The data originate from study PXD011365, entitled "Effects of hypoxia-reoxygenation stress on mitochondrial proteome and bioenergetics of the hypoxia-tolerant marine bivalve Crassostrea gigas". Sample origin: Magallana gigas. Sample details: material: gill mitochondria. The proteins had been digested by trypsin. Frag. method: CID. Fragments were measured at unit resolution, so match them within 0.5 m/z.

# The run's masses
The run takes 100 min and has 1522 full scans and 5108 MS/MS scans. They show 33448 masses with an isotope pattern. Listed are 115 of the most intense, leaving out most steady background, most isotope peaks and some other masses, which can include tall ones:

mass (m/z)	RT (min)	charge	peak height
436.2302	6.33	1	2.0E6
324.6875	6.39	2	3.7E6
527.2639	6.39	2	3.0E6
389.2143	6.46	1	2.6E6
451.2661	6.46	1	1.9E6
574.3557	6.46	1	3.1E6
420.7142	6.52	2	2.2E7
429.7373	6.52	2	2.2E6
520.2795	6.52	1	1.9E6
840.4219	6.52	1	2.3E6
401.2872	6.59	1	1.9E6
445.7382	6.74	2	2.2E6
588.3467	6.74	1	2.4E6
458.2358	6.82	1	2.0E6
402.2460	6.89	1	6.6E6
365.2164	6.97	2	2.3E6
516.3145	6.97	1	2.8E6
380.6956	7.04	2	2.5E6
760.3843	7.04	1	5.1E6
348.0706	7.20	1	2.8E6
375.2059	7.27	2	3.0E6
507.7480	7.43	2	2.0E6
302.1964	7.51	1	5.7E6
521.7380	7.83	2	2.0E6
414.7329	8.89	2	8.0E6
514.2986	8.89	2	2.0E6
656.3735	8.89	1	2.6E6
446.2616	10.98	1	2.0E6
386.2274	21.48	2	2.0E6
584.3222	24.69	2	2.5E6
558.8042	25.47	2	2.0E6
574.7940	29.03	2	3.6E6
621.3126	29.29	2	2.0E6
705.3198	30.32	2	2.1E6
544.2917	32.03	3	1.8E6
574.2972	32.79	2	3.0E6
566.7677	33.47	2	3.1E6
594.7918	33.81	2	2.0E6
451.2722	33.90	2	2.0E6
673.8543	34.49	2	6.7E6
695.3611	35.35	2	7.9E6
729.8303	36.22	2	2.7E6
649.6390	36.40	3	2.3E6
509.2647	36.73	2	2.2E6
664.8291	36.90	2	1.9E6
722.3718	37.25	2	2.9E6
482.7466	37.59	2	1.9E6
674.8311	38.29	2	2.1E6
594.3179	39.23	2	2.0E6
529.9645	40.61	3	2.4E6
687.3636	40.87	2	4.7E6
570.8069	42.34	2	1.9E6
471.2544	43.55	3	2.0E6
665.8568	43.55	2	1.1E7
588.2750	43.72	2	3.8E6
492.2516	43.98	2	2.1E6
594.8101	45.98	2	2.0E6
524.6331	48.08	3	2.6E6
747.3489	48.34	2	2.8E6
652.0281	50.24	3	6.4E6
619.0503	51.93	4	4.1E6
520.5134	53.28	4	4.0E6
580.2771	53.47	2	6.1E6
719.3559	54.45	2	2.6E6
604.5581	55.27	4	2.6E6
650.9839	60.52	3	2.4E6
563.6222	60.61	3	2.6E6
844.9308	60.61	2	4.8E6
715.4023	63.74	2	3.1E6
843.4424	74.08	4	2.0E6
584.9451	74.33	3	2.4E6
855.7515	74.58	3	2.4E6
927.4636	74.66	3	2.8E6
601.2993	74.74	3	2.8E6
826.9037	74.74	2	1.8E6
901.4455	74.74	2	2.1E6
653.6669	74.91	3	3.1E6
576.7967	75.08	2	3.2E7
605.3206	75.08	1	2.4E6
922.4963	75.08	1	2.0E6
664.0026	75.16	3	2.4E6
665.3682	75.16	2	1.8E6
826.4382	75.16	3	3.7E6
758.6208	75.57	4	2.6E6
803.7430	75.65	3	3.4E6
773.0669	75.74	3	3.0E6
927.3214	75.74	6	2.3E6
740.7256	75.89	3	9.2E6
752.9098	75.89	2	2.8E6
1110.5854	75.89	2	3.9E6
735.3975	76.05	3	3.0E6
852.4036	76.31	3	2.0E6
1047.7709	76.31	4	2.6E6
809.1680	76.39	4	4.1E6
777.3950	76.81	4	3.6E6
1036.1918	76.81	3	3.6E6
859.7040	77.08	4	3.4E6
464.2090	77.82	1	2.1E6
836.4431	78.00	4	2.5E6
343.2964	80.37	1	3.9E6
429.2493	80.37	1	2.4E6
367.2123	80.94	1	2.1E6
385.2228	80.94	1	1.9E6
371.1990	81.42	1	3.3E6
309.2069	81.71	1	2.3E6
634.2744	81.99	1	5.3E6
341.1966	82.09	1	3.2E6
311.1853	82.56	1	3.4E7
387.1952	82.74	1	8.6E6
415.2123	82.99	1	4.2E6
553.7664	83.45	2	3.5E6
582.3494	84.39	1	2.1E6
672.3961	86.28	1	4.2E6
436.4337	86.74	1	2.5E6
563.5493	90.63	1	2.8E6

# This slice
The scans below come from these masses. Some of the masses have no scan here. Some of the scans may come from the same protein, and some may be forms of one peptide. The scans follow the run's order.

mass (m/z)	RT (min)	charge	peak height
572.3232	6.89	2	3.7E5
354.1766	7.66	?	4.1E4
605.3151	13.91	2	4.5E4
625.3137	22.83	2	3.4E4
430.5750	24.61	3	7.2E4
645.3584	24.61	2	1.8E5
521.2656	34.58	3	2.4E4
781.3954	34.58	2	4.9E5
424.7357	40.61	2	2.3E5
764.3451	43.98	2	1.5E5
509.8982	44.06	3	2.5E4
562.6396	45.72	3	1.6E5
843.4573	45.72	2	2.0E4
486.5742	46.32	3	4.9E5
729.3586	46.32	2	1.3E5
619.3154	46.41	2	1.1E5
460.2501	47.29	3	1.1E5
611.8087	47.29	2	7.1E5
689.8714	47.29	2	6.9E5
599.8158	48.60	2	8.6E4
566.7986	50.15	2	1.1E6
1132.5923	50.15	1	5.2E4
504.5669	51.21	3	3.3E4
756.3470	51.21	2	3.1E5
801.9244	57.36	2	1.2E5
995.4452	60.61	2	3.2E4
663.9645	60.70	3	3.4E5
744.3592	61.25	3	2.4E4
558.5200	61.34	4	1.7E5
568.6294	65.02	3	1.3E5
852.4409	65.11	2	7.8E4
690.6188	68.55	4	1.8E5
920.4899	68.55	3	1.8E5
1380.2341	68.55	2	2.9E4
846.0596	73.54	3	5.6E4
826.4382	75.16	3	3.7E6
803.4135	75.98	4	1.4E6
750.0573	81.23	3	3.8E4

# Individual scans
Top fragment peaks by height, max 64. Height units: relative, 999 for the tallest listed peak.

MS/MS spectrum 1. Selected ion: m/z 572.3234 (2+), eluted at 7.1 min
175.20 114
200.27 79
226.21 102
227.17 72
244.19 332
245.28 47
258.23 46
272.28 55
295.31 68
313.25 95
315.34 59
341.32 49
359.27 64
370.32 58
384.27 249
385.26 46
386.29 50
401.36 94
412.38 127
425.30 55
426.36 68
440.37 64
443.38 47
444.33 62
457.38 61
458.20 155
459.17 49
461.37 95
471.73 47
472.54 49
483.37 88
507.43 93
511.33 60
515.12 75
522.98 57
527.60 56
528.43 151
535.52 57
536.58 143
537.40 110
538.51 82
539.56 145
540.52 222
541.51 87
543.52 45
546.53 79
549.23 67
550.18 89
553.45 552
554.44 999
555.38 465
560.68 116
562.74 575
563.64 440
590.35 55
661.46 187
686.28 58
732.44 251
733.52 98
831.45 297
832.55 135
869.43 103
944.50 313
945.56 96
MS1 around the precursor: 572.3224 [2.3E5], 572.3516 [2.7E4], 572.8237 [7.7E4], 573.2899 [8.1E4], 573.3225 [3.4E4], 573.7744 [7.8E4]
Peptide call: AKIVAAEGEQK [99%]
Identified fragments: 554.44 -> b(6), 555.38 -> b(6) isotope, 944.50 -> y(9), 831.45 -> y(8), 732.44 -> y(7), 384.27 -> a(4), 661.46 -> y(6), 832.55 -> y(8) isotope, 412.38 -> b(4), 869.43 -> b(9), 733.52 -> y(7) isotope, 945.56 -> y(9) isotope, 313.25 -> b(3), 461.37 -> y(4), 483.37 -> b(5), 200.27 -> b(2), 295.31 -> b(3)-H2O, 444.33 -> y(4)-NH3, 590.35 -> y(5), 386.29 -> y(3)-H2O, 443.38 -> y(4)-H2O, 258.23 -> y(2)-NH3

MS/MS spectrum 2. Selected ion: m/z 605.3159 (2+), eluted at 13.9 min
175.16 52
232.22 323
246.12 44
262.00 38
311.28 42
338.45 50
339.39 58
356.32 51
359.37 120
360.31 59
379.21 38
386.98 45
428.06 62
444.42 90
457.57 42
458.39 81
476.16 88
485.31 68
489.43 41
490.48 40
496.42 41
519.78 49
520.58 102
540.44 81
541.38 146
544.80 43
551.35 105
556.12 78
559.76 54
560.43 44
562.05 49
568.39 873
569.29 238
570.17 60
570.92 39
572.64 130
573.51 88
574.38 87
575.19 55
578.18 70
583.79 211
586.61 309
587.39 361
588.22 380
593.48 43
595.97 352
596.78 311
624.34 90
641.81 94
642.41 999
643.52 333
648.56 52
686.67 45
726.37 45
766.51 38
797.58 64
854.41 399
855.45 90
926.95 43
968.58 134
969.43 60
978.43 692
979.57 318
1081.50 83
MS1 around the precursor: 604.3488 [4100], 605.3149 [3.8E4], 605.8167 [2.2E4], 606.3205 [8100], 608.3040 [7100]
Peptide call: KLNPDPTPN[+0.9840]GR [99%]
Identified fragments: 642.41 -> y(6), 568.39 -> b(5), 978.43 -> b(9), 854.41 -> y(8), 595.97 -> precursor-H2O++, 643.52 -> y(6) isotope, 232.22 -> y(2), 979.57 -> b(9) isotope, 569.29 -> b(5) isotope, 541.38 -> y(10)++, 968.58 -> y(9), 551.35 -> b(5)-NH3, 855.45 -> y(8) isotope, 624.34 -> y(6)-H2O, 444.42 -> y(4), 1081.50 -> y(10), 540.44 -> a(5), 969.43 -> y(9) isotope, 339.39 -> b(3)-NH3, 175.16 -> y(1), 356.32 -> b(3), 338.45 -> b(3)-H2O, 379.21 -> y(7)++, 766.51 -> b(7)

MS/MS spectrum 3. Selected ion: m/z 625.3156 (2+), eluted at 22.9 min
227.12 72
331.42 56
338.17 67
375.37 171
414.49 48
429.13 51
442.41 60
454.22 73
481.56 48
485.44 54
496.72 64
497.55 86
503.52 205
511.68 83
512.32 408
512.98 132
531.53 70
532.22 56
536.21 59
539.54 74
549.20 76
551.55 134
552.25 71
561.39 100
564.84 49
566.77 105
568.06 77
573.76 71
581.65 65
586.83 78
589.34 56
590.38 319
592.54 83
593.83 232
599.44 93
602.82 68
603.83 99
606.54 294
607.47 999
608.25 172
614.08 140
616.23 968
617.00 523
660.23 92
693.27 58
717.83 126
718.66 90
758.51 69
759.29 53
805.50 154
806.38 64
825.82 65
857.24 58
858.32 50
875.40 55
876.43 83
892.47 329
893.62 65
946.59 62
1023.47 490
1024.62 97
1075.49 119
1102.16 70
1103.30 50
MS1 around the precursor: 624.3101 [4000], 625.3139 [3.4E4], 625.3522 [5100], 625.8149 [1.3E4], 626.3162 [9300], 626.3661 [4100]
Peptide call: LIMSSQSQAER [99%]
Identified fragments: 616.23 -> precursor-H2O++, 1023.47 -> y(9), 512.32 -> y(9)++, 892.47 -> y(8), 590.38 -> y(5), 503.52 -> y(4) or y(9)-H2O++, 375.37 -> y(3), 805.50 -> y(7), 1075.49 -> b(10), 1024.62 -> y(9) isotope, 660.23 -> b(6), 227.12 -> b(2), 893.62 -> y(8) isotope, 806.38 -> y(7) isotope, 946.59 -> b(9), 532.22 -> b(5), 485.44 -> y(4)-H2O

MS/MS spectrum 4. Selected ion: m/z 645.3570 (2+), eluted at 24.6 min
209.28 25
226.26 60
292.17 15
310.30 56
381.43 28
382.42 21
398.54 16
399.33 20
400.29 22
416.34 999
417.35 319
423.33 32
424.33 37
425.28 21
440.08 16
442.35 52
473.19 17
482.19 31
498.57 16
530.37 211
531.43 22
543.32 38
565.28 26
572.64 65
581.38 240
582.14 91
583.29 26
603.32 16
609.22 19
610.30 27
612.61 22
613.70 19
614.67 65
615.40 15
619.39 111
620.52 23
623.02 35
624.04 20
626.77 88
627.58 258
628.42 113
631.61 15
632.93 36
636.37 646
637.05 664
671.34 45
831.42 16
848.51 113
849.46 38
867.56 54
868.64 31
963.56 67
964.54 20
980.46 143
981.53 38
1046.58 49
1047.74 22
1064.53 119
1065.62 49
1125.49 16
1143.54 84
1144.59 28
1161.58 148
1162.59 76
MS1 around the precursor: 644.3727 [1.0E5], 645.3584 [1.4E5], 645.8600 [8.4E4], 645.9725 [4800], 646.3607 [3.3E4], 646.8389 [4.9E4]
Peptide call: KPTDTQPVLYK [99%]
Identified fragments: 636.37 -> precursor-H2O++, 581.38 -> y(10)++, 1161.58 -> y(10), 980.46 -> b(9), 1064.53 -> y(9), 848.51 -> y(7), 619.39 -> y(5), 1143.54 -> b(10), 1162.59 -> y(10) isotope, 226.26 -> b(2), 867.56 -> b(8), 442.35 -> b(4), 1046.58 -> y(9)-H2O, 1065.62 -> y(9) isotope, 671.34 -> b(6), 981.53 -> b(9) isotope, 543.32 -> b(5), 424.33 -> b(4)-H2O, 423.33 -> y(3), 868.64 -> b(8) isotope, 209.28 -> b(2)-NH3, 620.52 -> y(5) isotope, 1047.74 -> y(9)-H2O isotope

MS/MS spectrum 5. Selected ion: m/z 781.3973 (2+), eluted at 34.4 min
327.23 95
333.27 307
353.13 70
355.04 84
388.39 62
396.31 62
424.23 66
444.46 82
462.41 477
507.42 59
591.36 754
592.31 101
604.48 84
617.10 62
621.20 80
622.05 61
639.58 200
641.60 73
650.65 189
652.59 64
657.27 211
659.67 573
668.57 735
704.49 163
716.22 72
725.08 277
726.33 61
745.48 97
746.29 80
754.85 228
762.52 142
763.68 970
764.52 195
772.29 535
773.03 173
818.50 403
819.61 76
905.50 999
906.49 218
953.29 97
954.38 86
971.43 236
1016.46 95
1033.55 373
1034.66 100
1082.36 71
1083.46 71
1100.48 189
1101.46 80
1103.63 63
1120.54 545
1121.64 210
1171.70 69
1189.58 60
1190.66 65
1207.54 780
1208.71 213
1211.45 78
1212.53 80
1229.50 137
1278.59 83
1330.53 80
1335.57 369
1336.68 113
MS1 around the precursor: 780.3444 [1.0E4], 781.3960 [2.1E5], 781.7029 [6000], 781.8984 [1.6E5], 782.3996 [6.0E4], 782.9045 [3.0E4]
Peptide call: ILGASSQSNLEETGR [99%]
Identified fragments: 905.50 -> y(8), 1207.54 -> y(11), 591.36 -> y(5), 668.57 -> y(13)++, 1120.54 -> y(10), 772.29 -> precursor-H2O++, 462.41 -> y(4), 818.50 -> y(7), 1033.55 -> y(9), 1335.57 -> y(13), 333.27 -> y(3), 725.08 -> y(14)++, 971.43 -> b(10), 906.49 -> y(8) isotope, 1208.71 -> y(11) isotope, 657.27 -> b(7), 1121.64 -> y(10) isotope, 1100.48 -> b(11), 704.49 -> y(6), 1229.50 -> b(12), 1336.68 -> y(13) isotope, 592.31 -> y(5) isotope, 1034.66 -> y(9) isotope, 1016.46 -> y(9)-NH3, 327.23 -> a(4), 604.48 -> y(11)++, 355.04 -> b(4), 1278.59 -> y(12), 1212.53 -> b(12)-NH3, 1101.46 -> b(11) isotope, 1330.53 -> b(13), 1211.45 -> b(12)-H2O, 819.61 -> y(7) isotope, 1083.46 -> b(11)-NH3, 424.23 -> b(5)-H2O, 1190.66 -> y(11)-NH3, 1103.63 -> y(10)-NH3, 726.33 -> b(8)-H2O, 1189.58 -> y(11)-H2O

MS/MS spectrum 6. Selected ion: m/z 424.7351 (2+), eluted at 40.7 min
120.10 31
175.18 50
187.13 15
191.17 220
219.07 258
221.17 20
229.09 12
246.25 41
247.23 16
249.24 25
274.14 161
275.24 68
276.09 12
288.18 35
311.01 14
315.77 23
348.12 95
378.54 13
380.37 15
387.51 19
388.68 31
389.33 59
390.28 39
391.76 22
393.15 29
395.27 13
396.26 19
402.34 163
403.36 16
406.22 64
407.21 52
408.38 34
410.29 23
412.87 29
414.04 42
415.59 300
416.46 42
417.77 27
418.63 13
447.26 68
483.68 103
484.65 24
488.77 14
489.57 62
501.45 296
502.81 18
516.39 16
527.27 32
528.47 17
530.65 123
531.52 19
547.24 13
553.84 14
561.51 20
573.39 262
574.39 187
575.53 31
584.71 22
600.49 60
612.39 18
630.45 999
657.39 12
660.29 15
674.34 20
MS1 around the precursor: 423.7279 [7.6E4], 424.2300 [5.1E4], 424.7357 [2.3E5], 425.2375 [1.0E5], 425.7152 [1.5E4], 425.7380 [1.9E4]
Peptide call: AFEVNIR [90%]
Identified fragments: 630.45 -> y(5), 415.59 -> precursor-H2O++, 501.45 -> y(4), 219.07 -> b(2), 191.17 -> a(2), 402.34 -> y(3), 348.12 -> b(3), 447.26 -> b(4), 175.18 -> y(1), 288.18 -> y(2), 120.10 -> imm F, 674.34 -> b(6), 403.36 -> y(3) isotope

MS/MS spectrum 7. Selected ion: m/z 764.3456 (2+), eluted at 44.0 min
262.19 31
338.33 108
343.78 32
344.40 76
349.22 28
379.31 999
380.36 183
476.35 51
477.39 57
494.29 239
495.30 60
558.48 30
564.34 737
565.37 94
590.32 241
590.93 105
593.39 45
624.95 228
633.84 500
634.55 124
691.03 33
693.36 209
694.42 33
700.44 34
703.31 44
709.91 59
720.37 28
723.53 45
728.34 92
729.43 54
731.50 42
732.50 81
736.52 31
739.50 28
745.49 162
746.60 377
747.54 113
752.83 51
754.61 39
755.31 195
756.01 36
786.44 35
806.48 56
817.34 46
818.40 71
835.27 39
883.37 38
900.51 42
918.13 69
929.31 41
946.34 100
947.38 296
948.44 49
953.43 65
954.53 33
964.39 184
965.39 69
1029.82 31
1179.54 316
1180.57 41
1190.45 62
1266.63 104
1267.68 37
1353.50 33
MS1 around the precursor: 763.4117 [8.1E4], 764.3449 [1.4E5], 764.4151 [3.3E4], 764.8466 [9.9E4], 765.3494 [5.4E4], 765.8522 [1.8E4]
Peptide call: FNSPEM[+15.9949]LEPEYR [99%]
Identified fragments: 564.34 -> y(4), 633.84 -> y(10)++, 1179.54 -> y(9), 947.38 -> b(8)-NH3, 590.32 -> y(9)++, 624.95 -> y(10)-H2O++, 693.36 -> y(5), 755.31 -> precursor-H2O++, 964.39 -> b(8), 338.33 -> y(2), 1266.63 -> y(10), 946.34 -> b(8)-H2O, 565.37 -> y(4) isotope, 818.40 -> b(7)-NH3, 965.39 -> b(8) isotope, 953.43 -> y(7), 1190.45 -> b(10), 477.39 -> y(7)++, 806.48 -> y(6), 948.44 -> b(8)-NH3 isotope, 817.34 -> b(7)-H2O, 1180.57 -> y(9) isotope, 835.27 -> b(7), 1267.68 -> y(10) isotope, 954.53 -> y(7) isotope, 1353.50 -> b(11), 691.03 -> y(11)++, 262.19 -> b(2), 349.22 -> b(3)

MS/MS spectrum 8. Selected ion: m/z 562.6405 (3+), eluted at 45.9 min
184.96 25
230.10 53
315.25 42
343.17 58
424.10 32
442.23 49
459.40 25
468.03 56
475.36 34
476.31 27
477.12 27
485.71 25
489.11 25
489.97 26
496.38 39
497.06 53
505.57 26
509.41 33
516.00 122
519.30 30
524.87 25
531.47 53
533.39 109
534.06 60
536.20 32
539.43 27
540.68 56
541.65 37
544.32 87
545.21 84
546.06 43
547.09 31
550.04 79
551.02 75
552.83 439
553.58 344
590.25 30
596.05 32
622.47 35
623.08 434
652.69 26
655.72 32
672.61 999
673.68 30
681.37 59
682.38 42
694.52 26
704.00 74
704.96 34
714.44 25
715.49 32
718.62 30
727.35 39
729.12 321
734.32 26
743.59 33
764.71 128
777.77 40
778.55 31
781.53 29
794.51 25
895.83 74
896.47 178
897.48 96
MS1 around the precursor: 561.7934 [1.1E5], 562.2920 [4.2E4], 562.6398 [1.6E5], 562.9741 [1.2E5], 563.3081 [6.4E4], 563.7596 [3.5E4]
Peptide call: TGAIVDVPVGREM[+15.9949]LGR [90%]
Identified fragments: 672.61 -> y(12)++, 623.08 -> y(11)++, 729.12 -> y(13)++, 764.71 -> y(14)++, 516.00 -> y(9)++, 533.39 -> b(11)++, 343.17 -> b(4), 230.10 -> b(3), 442.23 -> b(5)

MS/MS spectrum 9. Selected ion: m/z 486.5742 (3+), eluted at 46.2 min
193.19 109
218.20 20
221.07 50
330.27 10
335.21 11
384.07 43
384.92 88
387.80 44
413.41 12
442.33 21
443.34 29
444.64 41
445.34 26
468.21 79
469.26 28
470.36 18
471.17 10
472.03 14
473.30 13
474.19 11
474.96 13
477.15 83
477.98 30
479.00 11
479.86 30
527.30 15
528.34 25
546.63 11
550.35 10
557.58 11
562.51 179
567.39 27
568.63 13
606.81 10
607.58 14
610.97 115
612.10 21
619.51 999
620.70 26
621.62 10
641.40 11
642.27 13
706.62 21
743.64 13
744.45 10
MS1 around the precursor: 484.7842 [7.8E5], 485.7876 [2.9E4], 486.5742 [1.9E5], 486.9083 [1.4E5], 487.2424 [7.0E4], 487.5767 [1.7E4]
Peptide call: GYNYGEWKLEAK [90%]
Identified fragments: 619.51 -> y(10)++, 562.51 -> y(9)++, 193.19 -> a(2), 221.07 -> b(2), 387.80 -> y(6)++, 442.33 -> y(4)-H2O, 218.20 -> y(2)

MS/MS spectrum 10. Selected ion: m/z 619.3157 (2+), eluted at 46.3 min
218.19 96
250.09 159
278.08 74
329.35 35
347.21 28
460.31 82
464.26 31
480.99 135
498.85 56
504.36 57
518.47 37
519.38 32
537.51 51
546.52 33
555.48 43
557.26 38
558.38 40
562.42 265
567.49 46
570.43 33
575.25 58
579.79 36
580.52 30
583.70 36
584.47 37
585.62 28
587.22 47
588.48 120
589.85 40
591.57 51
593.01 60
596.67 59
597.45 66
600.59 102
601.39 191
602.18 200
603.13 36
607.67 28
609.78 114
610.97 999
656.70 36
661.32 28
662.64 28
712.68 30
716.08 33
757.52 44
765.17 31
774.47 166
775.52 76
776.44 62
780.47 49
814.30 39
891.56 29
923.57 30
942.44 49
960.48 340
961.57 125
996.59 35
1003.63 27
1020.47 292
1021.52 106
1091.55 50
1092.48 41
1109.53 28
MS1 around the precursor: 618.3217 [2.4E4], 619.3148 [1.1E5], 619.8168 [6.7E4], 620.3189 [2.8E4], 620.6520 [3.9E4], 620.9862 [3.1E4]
Peptide call: NYGEWKLEAK [99%]
Identified fragments: 960.48 -> y(8), 1020.47 -> b(8), 562.42 -> y(9)++, 774.47 -> y(6), 250.09 -> a(2), 480.99 -> y(8)++, 961.57 -> y(8) isotope, 588.48 -> y(5), 1021.52 -> b(8) isotope, 218.19 -> y(2), 460.31 -> y(4), 775.52 -> y(6) isotope, 278.08 -> b(2), 1091.55 -> b(9), 942.44 -> y(8)-H2O, 757.52 -> y(6)-NH3, 1092.48 -> b(9) isotope, 570.43 -> y(5)-H2O, 464.26 -> b(4), 891.56 -> b(7), 347.21 -> y(3)

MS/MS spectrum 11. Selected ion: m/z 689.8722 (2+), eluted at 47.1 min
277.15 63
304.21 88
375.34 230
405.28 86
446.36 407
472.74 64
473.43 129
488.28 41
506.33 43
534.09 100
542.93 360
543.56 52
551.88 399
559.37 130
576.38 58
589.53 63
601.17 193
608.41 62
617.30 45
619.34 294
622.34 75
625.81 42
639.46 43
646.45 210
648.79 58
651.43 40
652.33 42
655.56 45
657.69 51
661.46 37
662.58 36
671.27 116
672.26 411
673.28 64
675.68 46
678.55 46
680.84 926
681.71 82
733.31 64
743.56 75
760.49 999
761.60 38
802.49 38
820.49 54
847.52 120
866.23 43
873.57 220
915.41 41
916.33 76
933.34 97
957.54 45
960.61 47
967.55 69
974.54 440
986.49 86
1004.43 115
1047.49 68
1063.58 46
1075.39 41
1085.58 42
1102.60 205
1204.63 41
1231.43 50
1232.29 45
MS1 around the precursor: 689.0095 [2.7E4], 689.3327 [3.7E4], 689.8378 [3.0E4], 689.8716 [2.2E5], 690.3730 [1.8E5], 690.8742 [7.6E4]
Peptide call: YLQTLNSIAAER [99%]
Identified fragments: 760.49 -> y(7), 680.84 -> precursor-H2O++, 974.54 -> y(9), 446.36 -> y(4), 551.88 -> y(10)++, 542.93 -> y(10)-H2O++, 619.34 -> b(5), 375.34 -> y(3), 873.57 -> y(8), 646.45 -> y(6), 1102.60 -> y(10), 559.37 -> y(5), 304.21 -> y(2), 986.49 -> b(9)-H2O, 405.28 -> b(3), 733.31 -> b(6), 277.15 -> b(2), 608.41 -> y(11)++, 820.49 -> b(7), 957.54 -> y(9)-NH3, 506.33 -> b(4), 1085.58 -> y(10)-NH3, 1204.63 -> b(11), 488.28 -> b(4)-H2O, 802.49 -> b(7)-H2O, 761.60 -> y(7) isotope

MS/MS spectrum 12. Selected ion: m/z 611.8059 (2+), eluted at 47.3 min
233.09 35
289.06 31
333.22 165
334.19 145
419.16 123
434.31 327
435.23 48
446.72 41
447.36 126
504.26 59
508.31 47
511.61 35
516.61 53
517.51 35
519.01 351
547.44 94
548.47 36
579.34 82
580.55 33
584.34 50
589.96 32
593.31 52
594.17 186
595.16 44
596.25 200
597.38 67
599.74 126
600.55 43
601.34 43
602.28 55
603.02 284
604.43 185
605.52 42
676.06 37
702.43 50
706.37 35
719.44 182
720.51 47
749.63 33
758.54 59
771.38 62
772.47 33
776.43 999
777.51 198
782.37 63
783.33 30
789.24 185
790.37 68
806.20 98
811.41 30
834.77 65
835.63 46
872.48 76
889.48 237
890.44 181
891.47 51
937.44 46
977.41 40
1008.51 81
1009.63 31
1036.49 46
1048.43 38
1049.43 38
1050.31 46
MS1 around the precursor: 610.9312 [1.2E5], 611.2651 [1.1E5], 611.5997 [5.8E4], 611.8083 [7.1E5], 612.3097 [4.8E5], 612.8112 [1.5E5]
Peptide call: GEFIGDGLTSAR [99%]
Identified fragments: 776.43 -> y(8), 519.01 -> y(10)++, 434.31 -> y(4), 603.02 -> precursor-H2O++, 889.48 -> y(9), 777.51 -> y(8) isotope, 604.43 -> y(6), 719.44 -> y(7), 333.22 -> y(3), 334.19 -> b(3), 447.36 -> b(4), 547.44 -> y(5), 771.38 -> b(8)-H2O, 504.26 -> b(5), 702.43 -> y(7)-NH3, 435.23 -> y(4) isotope, 720.51 -> y(7) isotope, 601.34 -> b(6)-H2O, 605.52 -> y(6) isotope, 977.41 -> b(10), 548.47 -> y(5) isotope, 772.47 -> b(8)-H2O isotope

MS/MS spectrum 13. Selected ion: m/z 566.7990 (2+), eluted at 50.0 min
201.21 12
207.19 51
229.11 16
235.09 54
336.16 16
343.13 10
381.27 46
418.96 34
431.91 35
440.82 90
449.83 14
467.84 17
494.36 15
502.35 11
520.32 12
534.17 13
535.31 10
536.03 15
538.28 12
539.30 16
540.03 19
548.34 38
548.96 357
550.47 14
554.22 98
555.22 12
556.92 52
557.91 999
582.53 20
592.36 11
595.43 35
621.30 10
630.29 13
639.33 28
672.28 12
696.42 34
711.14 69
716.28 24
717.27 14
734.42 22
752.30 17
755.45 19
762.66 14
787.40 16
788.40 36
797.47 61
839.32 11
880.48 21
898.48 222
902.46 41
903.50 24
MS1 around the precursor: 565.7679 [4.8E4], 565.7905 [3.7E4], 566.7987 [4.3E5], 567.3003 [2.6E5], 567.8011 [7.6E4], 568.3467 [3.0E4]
Peptide call: SFTTTTLSFK [99%]
Identified fragments: 557.91 -> precursor-H2O++, 898.48 -> y(8), 440.82 -> y(8)-H2O++, 797.47 -> y(7), 235.09 -> b(2), 207.19 -> a(2), 381.27 -> y(3), 595.43 -> y(5), 696.42 -> y(6), 639.33 -> b(6), 734.42 -> b(7)-H2O, 880.48 -> y(8)-H2O

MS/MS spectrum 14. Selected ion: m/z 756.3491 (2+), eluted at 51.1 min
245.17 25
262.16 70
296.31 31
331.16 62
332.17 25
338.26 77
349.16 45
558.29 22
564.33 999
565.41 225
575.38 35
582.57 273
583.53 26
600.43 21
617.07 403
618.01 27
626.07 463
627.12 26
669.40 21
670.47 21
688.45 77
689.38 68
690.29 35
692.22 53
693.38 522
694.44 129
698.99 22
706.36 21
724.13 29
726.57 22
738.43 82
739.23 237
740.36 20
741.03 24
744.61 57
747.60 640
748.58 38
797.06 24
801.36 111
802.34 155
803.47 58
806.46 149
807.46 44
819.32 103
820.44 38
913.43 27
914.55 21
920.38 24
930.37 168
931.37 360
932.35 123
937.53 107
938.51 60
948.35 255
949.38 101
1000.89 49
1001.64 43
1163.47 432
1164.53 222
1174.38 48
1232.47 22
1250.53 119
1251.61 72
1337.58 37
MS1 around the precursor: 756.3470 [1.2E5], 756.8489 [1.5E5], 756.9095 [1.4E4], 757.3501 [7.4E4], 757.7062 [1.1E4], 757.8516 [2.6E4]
Against scan 7, this peptide measures about 15.99 Da lighter. Shared peaks include scan 7's b(2), b(3), y(2), y(4), y(5) and y(6). Moved by the same mass: scan 7's b(7) to 819.32, b(8) to 948.35, b(11) to 1337.58, y(7) to 937.53, y(9) to 1163.47.
Peptide call: FNSPEMLEPEYR [99%]
Identified fragments: 564.33 -> y(4), 747.60 -> precursor-H2O++, 693.38 -> y(5), 626.07 -> y(10)++, 1163.47 -> y(9), 617.07 -> y(10)-H2O++, 931.37 -> b(8)-NH3, 582.57 -> y(9)++, 948.35 -> b(8), 565.41 -> y(4) isotope, 1164.53 -> y(9) isotope, 930.37 -> b(8)-H2O, 802.34 -> b(7)-NH3, 806.46 -> y(6), 694.44 -> y(5) isotope, 932.35 -> b(8)-NH3 isotope, 1250.53 -> y(10), 801.36 -> b(7)-H2O, 937.53 -> y(7), 819.32 -> b(7), 949.38 -> b(8) isotope, 338.26 -> y(2), 688.45 -> b(6)-H2O, 1251.61 -> y(10) isotope, 262.16 -> b(2), 331.16 -> b(3)-H2O, 938.51 -> y(7) isotope, 803.47 -> b(7)-NH3 isotope, 349.16 -> b(3), 807.46 -> y(6) isotope, 820.44 -> b(7) isotope, 1337.58 -> b(11), 575.38 -> b(5), 245.17 -> b(2)-NH3, 558.29 -> b(5)-NH3, 706.36 -> b(6)

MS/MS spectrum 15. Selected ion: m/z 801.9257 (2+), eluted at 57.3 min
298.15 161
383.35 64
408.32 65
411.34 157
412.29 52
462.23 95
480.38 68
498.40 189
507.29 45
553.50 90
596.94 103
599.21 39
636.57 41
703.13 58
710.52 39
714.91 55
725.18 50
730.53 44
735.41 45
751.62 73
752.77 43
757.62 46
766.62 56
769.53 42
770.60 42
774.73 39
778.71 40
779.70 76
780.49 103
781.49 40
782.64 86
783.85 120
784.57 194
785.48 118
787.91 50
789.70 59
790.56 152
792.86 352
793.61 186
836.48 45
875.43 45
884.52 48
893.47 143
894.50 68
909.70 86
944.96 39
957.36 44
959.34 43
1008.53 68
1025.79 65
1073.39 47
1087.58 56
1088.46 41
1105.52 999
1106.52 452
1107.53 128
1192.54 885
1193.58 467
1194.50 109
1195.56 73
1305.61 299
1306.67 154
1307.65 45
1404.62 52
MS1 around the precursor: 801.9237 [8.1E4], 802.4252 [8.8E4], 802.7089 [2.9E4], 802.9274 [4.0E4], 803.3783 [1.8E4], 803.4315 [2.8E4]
Peptide call: TPVLSPDGTVEVNFK [65%] or TPVISPDGTVEVNFK [30%]
Identified fragments, assuming the first: 1105.52 -> y(10), 1192.54 -> y(11), 1193.58 -> y(11) isotope, 1106.52 -> y(10) isotope, 792.86 -> precursor-H2O++, 1305.61 -> y(12), 498.40 -> b(5), 298.15 -> b(3), 411.34 -> b(4), 1306.67 -> y(12) isotope, 893.47 -> y(8), 596.94 -> y(11)++, 553.50 -> y(10)++, 1195.56 -> b(12), 480.38 -> b(5)-H2O, 1008.53 -> y(9), 894.50 -> y(8) isotope, 408.32 -> y(3), 383.35 -> a(4), 1087.58 -> y(10)-H2O, 1404.62 -> y(13), 412.29 -> b(4) isotope, 836.48 -> y(7), 507.29 -> y(4), 735.41 -> y(6), 875.43 -> y(8)-H2O

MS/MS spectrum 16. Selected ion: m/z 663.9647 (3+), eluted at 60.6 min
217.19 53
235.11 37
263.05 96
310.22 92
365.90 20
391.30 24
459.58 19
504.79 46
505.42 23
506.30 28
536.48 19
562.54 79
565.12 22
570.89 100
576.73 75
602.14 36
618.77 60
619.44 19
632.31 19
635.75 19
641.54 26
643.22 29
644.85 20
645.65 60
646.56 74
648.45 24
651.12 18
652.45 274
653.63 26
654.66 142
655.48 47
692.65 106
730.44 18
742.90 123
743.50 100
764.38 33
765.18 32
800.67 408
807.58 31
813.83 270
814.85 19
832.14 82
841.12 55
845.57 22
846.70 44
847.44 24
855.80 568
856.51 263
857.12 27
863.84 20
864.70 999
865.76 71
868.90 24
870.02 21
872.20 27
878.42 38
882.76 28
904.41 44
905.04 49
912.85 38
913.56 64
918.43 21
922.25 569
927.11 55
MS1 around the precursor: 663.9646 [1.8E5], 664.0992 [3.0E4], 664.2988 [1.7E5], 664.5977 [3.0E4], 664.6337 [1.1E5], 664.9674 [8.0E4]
Peptide call: FDQDTFIDYDKYEYK [99%]
Identified fragments: 864.70 -> y(13)++, 922.25 -> y(14)++ or b(14)++, 800.67 -> y(12)++, 742.90 -> y(11)++, 692.65 -> y(10)++, 263.05 -> b(2), 310.22 -> y(2), 832.14 -> b(13)-H2O++, 618.77 -> y(9)++, 504.79 -> y(7)++, 235.11 -> a(2), 602.14 -> y(4), 506.30 -> b(4), 391.30 -> b(3)

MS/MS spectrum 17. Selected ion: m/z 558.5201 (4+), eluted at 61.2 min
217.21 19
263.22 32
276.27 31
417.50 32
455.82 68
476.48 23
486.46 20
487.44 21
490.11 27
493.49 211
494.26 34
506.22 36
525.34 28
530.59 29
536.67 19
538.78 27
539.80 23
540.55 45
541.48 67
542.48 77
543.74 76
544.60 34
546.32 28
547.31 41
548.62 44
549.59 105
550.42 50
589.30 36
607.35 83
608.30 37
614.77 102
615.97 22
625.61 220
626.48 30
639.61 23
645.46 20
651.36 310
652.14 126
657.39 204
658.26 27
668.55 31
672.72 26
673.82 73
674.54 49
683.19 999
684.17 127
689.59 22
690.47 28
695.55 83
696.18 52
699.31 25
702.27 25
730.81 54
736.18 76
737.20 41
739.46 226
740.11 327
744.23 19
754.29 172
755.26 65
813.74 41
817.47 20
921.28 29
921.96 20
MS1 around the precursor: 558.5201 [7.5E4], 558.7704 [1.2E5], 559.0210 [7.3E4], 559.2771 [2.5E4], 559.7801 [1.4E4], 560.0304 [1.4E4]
Against scan 16, the neutral mass is about 241.18 Da heavier. Recurring here: that scan's b(2) and b(4). Moved by the same mass, divided by the ion's charge: that scan's y(7)++ to 625.61 (y(9)++ here), y(9)++ to 739.46 (y(11)++ here).
Peptide call: FDQDTFIDYDKYEYKLK [99%]
Identified fragments: 683.19 -> y(10)++, 651.36 -> y(15)-H2O+++ or y(15)-NH3+++, 739.46 -> y(11)++, 625.61 -> y(9)++, 493.49 -> y(11)+++, 657.39 -> y(15)+++, 754.29 -> b(6), 614.77 -> y(14)+++, 607.35 -> b(5), 755.26 -> b(6) isotope, 608.30 -> b(5) isotope, 506.22 -> b(4), 263.22 -> b(2)

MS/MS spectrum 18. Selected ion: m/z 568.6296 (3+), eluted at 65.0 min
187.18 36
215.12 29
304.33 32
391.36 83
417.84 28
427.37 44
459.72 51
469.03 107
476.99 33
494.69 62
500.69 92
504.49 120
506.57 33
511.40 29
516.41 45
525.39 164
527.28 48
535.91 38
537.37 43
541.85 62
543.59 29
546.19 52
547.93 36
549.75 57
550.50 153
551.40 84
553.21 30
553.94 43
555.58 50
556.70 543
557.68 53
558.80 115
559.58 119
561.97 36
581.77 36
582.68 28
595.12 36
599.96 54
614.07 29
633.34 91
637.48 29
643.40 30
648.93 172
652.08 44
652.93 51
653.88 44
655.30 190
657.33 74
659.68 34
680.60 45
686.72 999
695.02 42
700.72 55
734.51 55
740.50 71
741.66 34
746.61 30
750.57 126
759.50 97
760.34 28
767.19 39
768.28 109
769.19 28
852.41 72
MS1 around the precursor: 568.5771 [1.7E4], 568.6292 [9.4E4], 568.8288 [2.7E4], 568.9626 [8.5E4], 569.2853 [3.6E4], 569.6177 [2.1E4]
Peptide call: VSPEELLTTTEISER [99%]
Identified fragments: 655.30 -> b(6), 525.39 -> y(9)++, 750.57 -> y(13)-H2O++ or b(7)-H2O, 504.49 -> y(4), 768.28 -> b(7), 469.03 -> y(8)++, 759.50 -> y(13)++, 633.34 -> y(5), 391.36 -> y(3), 734.51 -> y(6), 187.18 -> b(2), 304.33 -> y(2), 769.19 -> b(7) isotope

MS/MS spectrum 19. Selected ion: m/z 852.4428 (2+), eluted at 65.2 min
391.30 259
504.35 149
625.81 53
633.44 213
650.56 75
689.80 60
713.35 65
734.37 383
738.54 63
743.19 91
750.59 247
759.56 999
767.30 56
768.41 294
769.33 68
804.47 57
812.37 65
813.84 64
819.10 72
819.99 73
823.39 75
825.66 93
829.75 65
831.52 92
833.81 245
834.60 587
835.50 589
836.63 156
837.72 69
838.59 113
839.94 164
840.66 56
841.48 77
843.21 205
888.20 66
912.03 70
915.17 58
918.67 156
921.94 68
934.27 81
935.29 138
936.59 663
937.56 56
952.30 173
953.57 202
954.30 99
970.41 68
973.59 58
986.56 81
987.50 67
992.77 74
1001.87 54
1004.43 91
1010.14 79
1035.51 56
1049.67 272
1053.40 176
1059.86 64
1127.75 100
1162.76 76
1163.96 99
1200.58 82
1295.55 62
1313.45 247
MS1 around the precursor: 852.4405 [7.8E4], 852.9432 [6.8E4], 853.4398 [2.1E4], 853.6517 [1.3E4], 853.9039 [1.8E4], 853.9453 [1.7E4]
The same neutral mass as scan 18, in a different charge state and at about the same time. The peaks in common include that scan's b(7), y(3), y(4), y(5), y(6) and y(13)++.
Peptide call: VSPEELLTTTEISER [99%]
Identified fragments: 759.56 -> y(13)++, 936.59 -> y(8), 835.50 -> y(7), 734.37 -> y(6), 768.41 -> b(7), 1049.67 -> y(9), 391.30 -> y(3), 750.59 -> y(13)-H2O++ or b(7)-H2O, 633.44 -> y(5), 836.63 -> y(7) isotope, 504.35 -> y(4), 1200.58 -> b(11), 1162.76 -> y(10), 769.33 -> b(7) isotope, 937.56 -> y(8) isotope

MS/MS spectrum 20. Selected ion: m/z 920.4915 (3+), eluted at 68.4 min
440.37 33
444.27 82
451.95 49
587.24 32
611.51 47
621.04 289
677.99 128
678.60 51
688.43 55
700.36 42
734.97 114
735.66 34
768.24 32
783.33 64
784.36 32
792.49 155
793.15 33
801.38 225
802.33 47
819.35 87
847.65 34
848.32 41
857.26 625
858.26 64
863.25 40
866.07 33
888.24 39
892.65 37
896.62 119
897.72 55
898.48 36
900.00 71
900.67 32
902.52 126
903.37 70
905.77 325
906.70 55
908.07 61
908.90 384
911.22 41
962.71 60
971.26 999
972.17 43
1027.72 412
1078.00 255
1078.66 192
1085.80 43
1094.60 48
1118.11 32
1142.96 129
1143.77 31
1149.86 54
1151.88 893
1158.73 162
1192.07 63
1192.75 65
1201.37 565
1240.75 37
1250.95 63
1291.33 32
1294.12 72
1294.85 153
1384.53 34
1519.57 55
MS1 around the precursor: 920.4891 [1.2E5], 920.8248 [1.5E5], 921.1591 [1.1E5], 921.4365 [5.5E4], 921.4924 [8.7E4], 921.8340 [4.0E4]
Peptide call: ATSVVFTLLDEDNNPIQTQTKPVTK [99%]
Identified fragments: 971.26 -> y(17)++, 1151.88 -> y(20)++, 857.26 -> y(15)++, 1201.37 -> y(21)++, 1027.72 -> y(18)++, 621.04 -> y(11)++, 1078.00 -> y(19)++, 801.38 -> y(7) or b(8)-H2O, 1158.73 -> b(21)++, 792.49 -> y(14)++, 1142.96 -> y(20)-H2O++ or y(20)-NH3++, 677.99 -> y(12)++, 902.52 -> y(8), 734.97 -> y(13)++, 819.35 -> b(8), 444.27 -> y(4), 1294.12 -> y(23)++, 903.37 -> y(8) isotope, 1519.57 -> b(14), 1094.60 -> b(20)++, 1240.75 -> y(11), 587.24 -> b(6)-H2O

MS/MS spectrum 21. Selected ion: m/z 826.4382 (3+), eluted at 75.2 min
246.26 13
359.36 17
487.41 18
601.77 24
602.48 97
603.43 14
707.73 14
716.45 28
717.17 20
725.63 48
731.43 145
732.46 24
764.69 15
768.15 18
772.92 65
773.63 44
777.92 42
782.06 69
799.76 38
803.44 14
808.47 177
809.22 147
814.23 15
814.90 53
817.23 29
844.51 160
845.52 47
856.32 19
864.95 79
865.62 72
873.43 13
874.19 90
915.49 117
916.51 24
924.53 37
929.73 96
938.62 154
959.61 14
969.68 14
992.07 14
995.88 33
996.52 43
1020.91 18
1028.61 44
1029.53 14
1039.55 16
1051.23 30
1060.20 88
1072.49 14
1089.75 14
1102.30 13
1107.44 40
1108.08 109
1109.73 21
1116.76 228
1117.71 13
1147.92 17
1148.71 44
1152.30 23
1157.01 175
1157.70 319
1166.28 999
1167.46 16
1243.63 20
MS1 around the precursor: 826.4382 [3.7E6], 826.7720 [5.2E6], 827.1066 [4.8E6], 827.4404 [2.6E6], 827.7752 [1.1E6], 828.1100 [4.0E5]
Peptide call: EKWNTSNVLFTEIAIEDQLVK [99%]
Identified fragments: 1166.28 -> b(20)++, 1157.70 -> y(10), 1116.76 -> b(19)++, 808.47 -> b(14)-H2O++, 1157.01 -> b(20)-H2O++, 844.51 -> y(7), 938.62 -> b(16)++, 809.22 -> b(14)-NH3++ or y(14)++, 731.43 -> y(6), 915.49 -> y(8), 602.48 -> y(5), 929.73 -> b(16)-H2O++, 874.19 -> b(15)++, 1060.20 -> b(18)++, 864.95 -> b(15)-H2O++, 782.06 -> b(13)++, 772.92 -> b(13)-H2O++, 725.63 -> b(12)++, 845.52 -> y(7) isotope, 1028.61 -> y(9), 995.88 -> b(17)++, 1051.23 -> b(18)-H2O++, 716.45 -> b(12)-H2O++, 732.46 -> y(6) isotope, 916.51 -> y(8) isotope, 1029.53 -> y(9) isotope, 603.43 -> y(5) isotope

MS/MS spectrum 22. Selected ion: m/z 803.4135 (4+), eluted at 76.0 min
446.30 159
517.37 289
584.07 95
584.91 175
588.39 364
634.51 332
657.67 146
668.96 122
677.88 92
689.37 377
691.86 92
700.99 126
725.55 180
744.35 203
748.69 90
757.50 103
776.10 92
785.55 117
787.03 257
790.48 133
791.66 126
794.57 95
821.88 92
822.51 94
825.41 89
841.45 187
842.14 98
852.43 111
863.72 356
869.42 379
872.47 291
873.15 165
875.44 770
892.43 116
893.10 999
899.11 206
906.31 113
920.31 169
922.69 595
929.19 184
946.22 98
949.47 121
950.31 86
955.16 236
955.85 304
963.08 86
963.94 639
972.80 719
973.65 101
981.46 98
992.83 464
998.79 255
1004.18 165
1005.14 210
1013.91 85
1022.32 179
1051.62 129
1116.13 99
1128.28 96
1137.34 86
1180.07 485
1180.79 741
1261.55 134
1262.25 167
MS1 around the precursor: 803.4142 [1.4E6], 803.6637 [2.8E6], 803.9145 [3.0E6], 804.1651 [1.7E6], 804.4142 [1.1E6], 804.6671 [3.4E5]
Peptide call: AQDFHIILDDVSITELSFGKEYTAAVEAK [99%]
Identified fragments: 875.44 -> b(23)+++, 972.80 -> y(18)++, 922.69 -> b(25)+++, 1180.07 -> b(21)++, 689.37 -> y(7), 588.39 -> y(6), 634.51 -> b(11)++, 955.85 -> b(26)+++, 872.47 -> y(16)++, 517.37 -> y(5), 929.19 -> y(17)++, 1022.32 -> y(19)++ or b(28)+++, 584.91 -> b(10)++, 446.30 -> y(4), 1261.55 -> b(22)++, 1051.62 -> b(19)++, 700.99 -> y(13)++, 949.47 -> b(17)++, 906.31 -> b(16)++, 852.43 -> y(8), 757.50 -> y(14)++, 981.46 -> y(9), 584.07 -> y(11)++, 821.88 -> y(15)++, 776.10 -> b(14)-H2O++, 677.88 -> b(12)++, 825.41 -> b(7), 1137.34 -> y(21)++

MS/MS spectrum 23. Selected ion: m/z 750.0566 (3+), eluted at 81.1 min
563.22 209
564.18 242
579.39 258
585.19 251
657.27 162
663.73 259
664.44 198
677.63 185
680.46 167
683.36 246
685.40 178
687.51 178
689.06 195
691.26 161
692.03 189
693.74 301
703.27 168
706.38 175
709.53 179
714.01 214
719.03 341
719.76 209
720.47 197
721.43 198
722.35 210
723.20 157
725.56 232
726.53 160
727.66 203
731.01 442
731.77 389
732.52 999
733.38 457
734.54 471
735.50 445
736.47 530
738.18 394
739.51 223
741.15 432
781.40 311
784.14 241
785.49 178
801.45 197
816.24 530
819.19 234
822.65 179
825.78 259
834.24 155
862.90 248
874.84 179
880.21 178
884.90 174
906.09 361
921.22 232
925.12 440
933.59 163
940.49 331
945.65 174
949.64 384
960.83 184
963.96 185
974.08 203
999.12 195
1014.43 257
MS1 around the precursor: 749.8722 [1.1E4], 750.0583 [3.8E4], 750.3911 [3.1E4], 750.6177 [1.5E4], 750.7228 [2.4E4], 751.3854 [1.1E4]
Peptide call: AQDFHIILDDVSITELSFGK [90%]
Identified fragments: 734.54 -> b(13)++, 949.64 -> b(17)++, 906.09 -> b(16)++, 781.40 -> y(7), 680.46 -> y(6)

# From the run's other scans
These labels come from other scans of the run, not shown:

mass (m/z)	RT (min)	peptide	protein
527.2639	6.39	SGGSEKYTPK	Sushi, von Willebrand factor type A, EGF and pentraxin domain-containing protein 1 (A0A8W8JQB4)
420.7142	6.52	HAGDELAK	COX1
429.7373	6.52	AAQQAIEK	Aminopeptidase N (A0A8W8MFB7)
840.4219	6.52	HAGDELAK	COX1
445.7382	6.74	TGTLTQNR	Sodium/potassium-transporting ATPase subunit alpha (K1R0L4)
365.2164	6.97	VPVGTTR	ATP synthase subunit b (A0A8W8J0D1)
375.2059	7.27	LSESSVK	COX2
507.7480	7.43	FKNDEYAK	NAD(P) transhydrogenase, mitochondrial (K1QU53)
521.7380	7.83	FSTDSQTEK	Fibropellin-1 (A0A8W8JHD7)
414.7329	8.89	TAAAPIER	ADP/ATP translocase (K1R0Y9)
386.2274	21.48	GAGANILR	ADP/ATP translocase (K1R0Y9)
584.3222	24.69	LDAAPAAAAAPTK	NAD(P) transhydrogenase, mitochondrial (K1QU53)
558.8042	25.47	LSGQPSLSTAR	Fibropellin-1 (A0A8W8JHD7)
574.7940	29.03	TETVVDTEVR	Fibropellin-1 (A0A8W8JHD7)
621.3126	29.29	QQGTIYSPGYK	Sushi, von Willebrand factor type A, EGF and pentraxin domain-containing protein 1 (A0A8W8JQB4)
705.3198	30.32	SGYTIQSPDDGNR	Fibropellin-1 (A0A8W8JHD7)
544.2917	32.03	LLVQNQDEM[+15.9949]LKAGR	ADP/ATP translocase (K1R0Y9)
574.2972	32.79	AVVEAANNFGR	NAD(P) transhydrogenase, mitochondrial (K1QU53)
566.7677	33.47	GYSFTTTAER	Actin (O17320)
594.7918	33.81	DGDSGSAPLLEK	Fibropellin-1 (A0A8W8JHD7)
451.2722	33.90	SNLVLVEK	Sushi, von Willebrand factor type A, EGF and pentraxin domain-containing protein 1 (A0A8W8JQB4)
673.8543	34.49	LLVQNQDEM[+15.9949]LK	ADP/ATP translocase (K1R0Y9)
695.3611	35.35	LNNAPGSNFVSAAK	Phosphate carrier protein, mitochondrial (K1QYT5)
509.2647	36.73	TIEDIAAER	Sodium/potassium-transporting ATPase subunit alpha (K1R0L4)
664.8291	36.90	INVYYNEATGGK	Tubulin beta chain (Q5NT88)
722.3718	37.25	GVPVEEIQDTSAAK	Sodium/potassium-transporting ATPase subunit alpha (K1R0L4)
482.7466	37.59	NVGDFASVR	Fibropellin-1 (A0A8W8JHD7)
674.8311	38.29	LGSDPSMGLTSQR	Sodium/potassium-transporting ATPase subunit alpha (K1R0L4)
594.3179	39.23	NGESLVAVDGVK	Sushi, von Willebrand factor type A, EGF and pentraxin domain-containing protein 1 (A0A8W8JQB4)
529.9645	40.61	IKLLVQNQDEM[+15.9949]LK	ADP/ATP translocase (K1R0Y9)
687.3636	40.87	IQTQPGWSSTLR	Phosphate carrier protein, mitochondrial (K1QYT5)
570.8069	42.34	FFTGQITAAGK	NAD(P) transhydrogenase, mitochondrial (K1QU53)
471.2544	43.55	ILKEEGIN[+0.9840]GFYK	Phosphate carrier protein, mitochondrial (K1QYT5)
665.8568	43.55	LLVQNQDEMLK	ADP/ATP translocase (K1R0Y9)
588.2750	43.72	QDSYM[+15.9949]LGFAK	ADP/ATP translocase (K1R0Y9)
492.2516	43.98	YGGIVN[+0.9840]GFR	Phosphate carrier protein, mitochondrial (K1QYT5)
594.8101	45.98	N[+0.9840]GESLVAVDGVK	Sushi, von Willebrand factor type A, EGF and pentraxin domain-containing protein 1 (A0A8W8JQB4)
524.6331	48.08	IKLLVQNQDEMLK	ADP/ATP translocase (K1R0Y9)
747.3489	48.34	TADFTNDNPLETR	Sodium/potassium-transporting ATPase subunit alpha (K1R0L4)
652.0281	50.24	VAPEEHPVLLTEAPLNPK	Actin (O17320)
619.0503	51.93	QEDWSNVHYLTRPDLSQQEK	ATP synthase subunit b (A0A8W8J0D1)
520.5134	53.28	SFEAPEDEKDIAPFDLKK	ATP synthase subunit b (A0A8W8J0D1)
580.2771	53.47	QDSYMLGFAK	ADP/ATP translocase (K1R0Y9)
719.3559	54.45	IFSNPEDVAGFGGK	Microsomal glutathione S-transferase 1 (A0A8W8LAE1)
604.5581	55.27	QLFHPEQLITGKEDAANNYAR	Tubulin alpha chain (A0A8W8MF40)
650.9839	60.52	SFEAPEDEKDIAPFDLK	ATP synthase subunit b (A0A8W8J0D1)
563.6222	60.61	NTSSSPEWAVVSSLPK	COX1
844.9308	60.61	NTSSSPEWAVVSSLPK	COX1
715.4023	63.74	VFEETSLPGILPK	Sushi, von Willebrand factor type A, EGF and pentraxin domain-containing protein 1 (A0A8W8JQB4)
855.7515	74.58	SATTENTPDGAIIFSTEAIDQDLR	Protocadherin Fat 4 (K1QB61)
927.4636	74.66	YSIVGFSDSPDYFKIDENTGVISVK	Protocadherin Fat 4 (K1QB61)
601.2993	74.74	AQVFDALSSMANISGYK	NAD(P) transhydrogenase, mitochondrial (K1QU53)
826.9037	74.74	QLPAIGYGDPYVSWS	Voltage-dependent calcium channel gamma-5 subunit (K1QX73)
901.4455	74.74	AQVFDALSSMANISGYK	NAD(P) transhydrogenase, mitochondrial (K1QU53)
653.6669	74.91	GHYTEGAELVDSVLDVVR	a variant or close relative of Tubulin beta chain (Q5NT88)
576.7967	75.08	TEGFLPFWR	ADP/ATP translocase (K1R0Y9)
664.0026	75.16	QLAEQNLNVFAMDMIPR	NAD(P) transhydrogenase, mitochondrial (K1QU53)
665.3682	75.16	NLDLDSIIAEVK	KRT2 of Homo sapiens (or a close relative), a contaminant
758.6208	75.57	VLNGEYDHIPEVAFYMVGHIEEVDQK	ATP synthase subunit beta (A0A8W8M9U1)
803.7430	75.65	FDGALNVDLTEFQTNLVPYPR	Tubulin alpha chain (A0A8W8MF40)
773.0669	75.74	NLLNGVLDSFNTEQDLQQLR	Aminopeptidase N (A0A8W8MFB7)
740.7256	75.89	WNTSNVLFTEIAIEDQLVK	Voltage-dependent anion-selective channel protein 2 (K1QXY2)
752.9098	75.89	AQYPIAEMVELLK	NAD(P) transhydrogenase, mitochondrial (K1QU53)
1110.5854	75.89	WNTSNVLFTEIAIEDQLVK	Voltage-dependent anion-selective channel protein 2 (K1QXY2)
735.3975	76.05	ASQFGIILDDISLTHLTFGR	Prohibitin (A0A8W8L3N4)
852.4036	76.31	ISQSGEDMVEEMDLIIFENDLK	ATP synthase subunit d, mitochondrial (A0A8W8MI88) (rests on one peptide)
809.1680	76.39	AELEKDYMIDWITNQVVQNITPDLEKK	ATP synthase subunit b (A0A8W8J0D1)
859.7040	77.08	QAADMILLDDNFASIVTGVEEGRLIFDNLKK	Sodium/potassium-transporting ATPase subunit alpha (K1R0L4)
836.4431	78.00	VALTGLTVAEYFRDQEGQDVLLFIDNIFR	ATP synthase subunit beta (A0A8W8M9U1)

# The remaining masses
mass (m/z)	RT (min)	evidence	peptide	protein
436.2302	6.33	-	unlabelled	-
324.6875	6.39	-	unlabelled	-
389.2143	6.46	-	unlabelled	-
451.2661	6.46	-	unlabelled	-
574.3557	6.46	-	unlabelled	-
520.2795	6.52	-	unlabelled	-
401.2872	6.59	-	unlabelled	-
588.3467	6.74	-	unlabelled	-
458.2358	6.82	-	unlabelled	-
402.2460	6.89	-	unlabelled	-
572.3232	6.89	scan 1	AKIVAAEGEQK	Mechanosensory protein 2 (K1Q525)
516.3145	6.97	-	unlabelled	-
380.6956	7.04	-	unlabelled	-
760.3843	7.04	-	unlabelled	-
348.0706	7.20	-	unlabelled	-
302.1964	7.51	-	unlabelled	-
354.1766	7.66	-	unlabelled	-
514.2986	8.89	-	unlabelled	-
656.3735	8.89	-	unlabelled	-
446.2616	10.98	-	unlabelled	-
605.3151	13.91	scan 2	KLNPDPTPN[+0.9840]GR	SCO-spondin (K1RAN3)
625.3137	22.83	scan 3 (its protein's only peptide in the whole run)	LIMSSQSQAER	Transient receptor potential cation channel subfamily M member 3 (A0A8W8NHN9) (rests on one peptide)
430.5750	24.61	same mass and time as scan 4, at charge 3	KPTDTQPVLYK	a variant or close relative of SCO-spondin (K1RAN3)
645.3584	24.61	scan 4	KPTDTQPVLYK	a variant or close relative of SCO-spondin (K1RAN3)
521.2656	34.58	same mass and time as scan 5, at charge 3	ILGASSQSNLEETGR	ATP synthase subunit alpha (K1R6Z7)
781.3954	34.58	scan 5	ILGASSQSNLEETGR	ATP synthase subunit alpha (K1R6Z7)
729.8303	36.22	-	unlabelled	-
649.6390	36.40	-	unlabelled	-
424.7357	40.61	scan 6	AFEVNIR	SCO-spondin (K1RAN3)
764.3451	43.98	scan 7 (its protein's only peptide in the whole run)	FNSPEM[+15.9949]LEPEYR	Uncharacterized protein (K1QSN7) (rests on one peptide)
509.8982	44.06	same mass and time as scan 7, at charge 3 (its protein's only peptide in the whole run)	FNSPEM[+15.9949]LEPEYR	Uncharacterized protein (K1QSN7) (rests on one peptide)
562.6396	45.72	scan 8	TGAIVDVPVGREM[+15.9949]LGR	ATP synthase subunit alpha (K1R6Z7)
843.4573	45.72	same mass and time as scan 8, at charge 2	TGAIVDVPVGREM[+15.9949]LGR	ATP synthase subunit alpha (K1R6Z7)
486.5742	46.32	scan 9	GYNYGEWKLEAK	Voltage-dependent anion-selective channel protein 2 (K1QXY2)
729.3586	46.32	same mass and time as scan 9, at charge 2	GYNYGEWKLEAK	Voltage-dependent anion-selective channel protein 2 (K1QXY2)
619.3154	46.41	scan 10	NYGEWKLEAK	Voltage-dependent anion-selective channel protein 2 (K1QXY2)
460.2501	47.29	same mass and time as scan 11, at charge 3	YLQTLNSIAAER	Mechanosensory protein 2 (K1Q525)
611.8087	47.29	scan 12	GEFIGDGLTSAR	Tyrosine-protein kinase ephrin type A/B receptor-like domain-containing protein (K1R7Y6)
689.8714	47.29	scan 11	YLQTLNSIAAER	Mechanosensory protein 2 (K1Q525)
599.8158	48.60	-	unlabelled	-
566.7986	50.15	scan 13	SFTTTTLSFK	Tyrosine-protein kinase ephrin type A/B receptor-like domain-containing protein (K1R7Y6)
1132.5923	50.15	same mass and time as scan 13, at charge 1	SFTTTTLSFK	Tyrosine-protein kinase ephrin type A/B receptor-like domain-containing protein (K1R7Y6)
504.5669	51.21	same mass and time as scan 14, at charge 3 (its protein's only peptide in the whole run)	FNSPEMLEPEYR	Uncharacterized protein (K1QSN7) (rests on one peptide)
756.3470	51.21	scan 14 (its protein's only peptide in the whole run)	FNSPEMLEPEYR	Uncharacterized protein (K1QSN7) (rests on one peptide)
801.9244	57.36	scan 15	TPVLSPDGTVEVNFK (I or L uncertain)	SCO-spondin (K1RAN3)
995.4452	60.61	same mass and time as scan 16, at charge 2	FDQDTFIDYDKYEYK	Aconitate hydratase, mitochondrial (A0A8W8JSN8)
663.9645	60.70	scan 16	FDQDTFIDYDKYEYK	Aconitate hydratase, mitochondrial (A0A8W8JSN8)
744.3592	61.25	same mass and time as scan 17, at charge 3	FDQDTFIDYDKYEYKLK	Aconitate hydratase, mitochondrial (A0A8W8JSN8)
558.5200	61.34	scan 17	FDQDTFIDYDKYEYKLK	Aconitate hydratase, mitochondrial (A0A8W8JSN8)
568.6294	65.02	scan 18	VSPEELLTTTEISER	SCO-spondin (K1RAN3)
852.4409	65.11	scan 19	VSPEELLTTTEISER	SCO-spondin (K1RAN3)
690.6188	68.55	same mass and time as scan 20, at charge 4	ATSVVFTLLDEDNNPIQTQTKPVTK	SCO-spondin (K1RAN3)
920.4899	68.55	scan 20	ATSVVFTLLDEDNNPIQTQTKPVTK	SCO-spondin (K1RAN3)
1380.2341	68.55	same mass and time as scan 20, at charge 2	ATSVVFTLLDEDNNPIQTQTKPVTK	SCO-spondin (K1RAN3)
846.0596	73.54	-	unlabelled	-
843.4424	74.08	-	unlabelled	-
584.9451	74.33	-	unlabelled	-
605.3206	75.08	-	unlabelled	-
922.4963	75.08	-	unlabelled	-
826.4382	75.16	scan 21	EKWNTSNVLFTEIAIEDQLVK	Voltage-dependent anion-selective channel protein 2 (K1QXY2)
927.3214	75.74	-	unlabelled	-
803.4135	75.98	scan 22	AQDFHIILDDVSITELSFGKEYTAAVEAK	Prohibitin (A0A8W8K0N9)
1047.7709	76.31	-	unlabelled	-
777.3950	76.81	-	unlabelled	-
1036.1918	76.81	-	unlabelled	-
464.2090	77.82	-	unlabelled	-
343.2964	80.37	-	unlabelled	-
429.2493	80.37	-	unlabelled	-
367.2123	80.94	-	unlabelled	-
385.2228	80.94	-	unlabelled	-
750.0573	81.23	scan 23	AQDFHIILDDVSITELSFGK	Prohibitin (A0A8W8K0N9)
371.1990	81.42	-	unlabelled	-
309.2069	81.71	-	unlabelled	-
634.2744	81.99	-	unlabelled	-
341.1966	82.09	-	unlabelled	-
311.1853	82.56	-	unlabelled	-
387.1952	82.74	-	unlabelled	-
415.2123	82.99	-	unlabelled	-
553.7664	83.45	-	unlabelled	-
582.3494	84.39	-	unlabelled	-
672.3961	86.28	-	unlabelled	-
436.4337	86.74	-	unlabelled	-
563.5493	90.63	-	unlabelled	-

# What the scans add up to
- Scans 1 and 11: 2 peptides of Mechanosensory protein 2 (CGI_10014243, K1Q525, Magallana gigas). These scans cover residues 193-203 and 226-237 of its 355 residues.
- Scans 2, 4, 6, 15, 18, 19 and 20: 6 peptides of SCO-spondin (CGI_10022621, K1RAN3, Magallana gigas) or of its close relatives.
- Scans 5 and 8: 2 peptides of ATP synthase subunit alpha (CGI_10024501, K1R6Z7, Magallana gigas). These scans cover residues 59-73 and 135-150 of its 553 residues.
- Scans 9, 10 and 21: 3 peptides of Voltage-dependent anion-selective channel protein 2 (CGI_10008722, K1QXY2, Magallana gigas). These scans cover residues 56-67 and 107-127 of its 316 residues.
- Scans 12 and 13: 2 peptides of Tyrosine-protein kinase ephrin type A/B receptor-like domain-containing protein (CGI_10011252, K1R7Y6, Magallana gigas). These scans cover residues 337-346 and 353-364 of its 499 residues.
- Scans 16 and 17: 2 peptides of Aconitate hydratase, mitochondrial (A0A8W8JSN8, Magallana gigas). These scans cover residues 38-54 of its 783 residues.
- Scans 22 and 23: 2 peptides of Prohibitin (A0A8W8K0N9, Magallana gigas). These scans cover residues 169-197 of its 248 residues.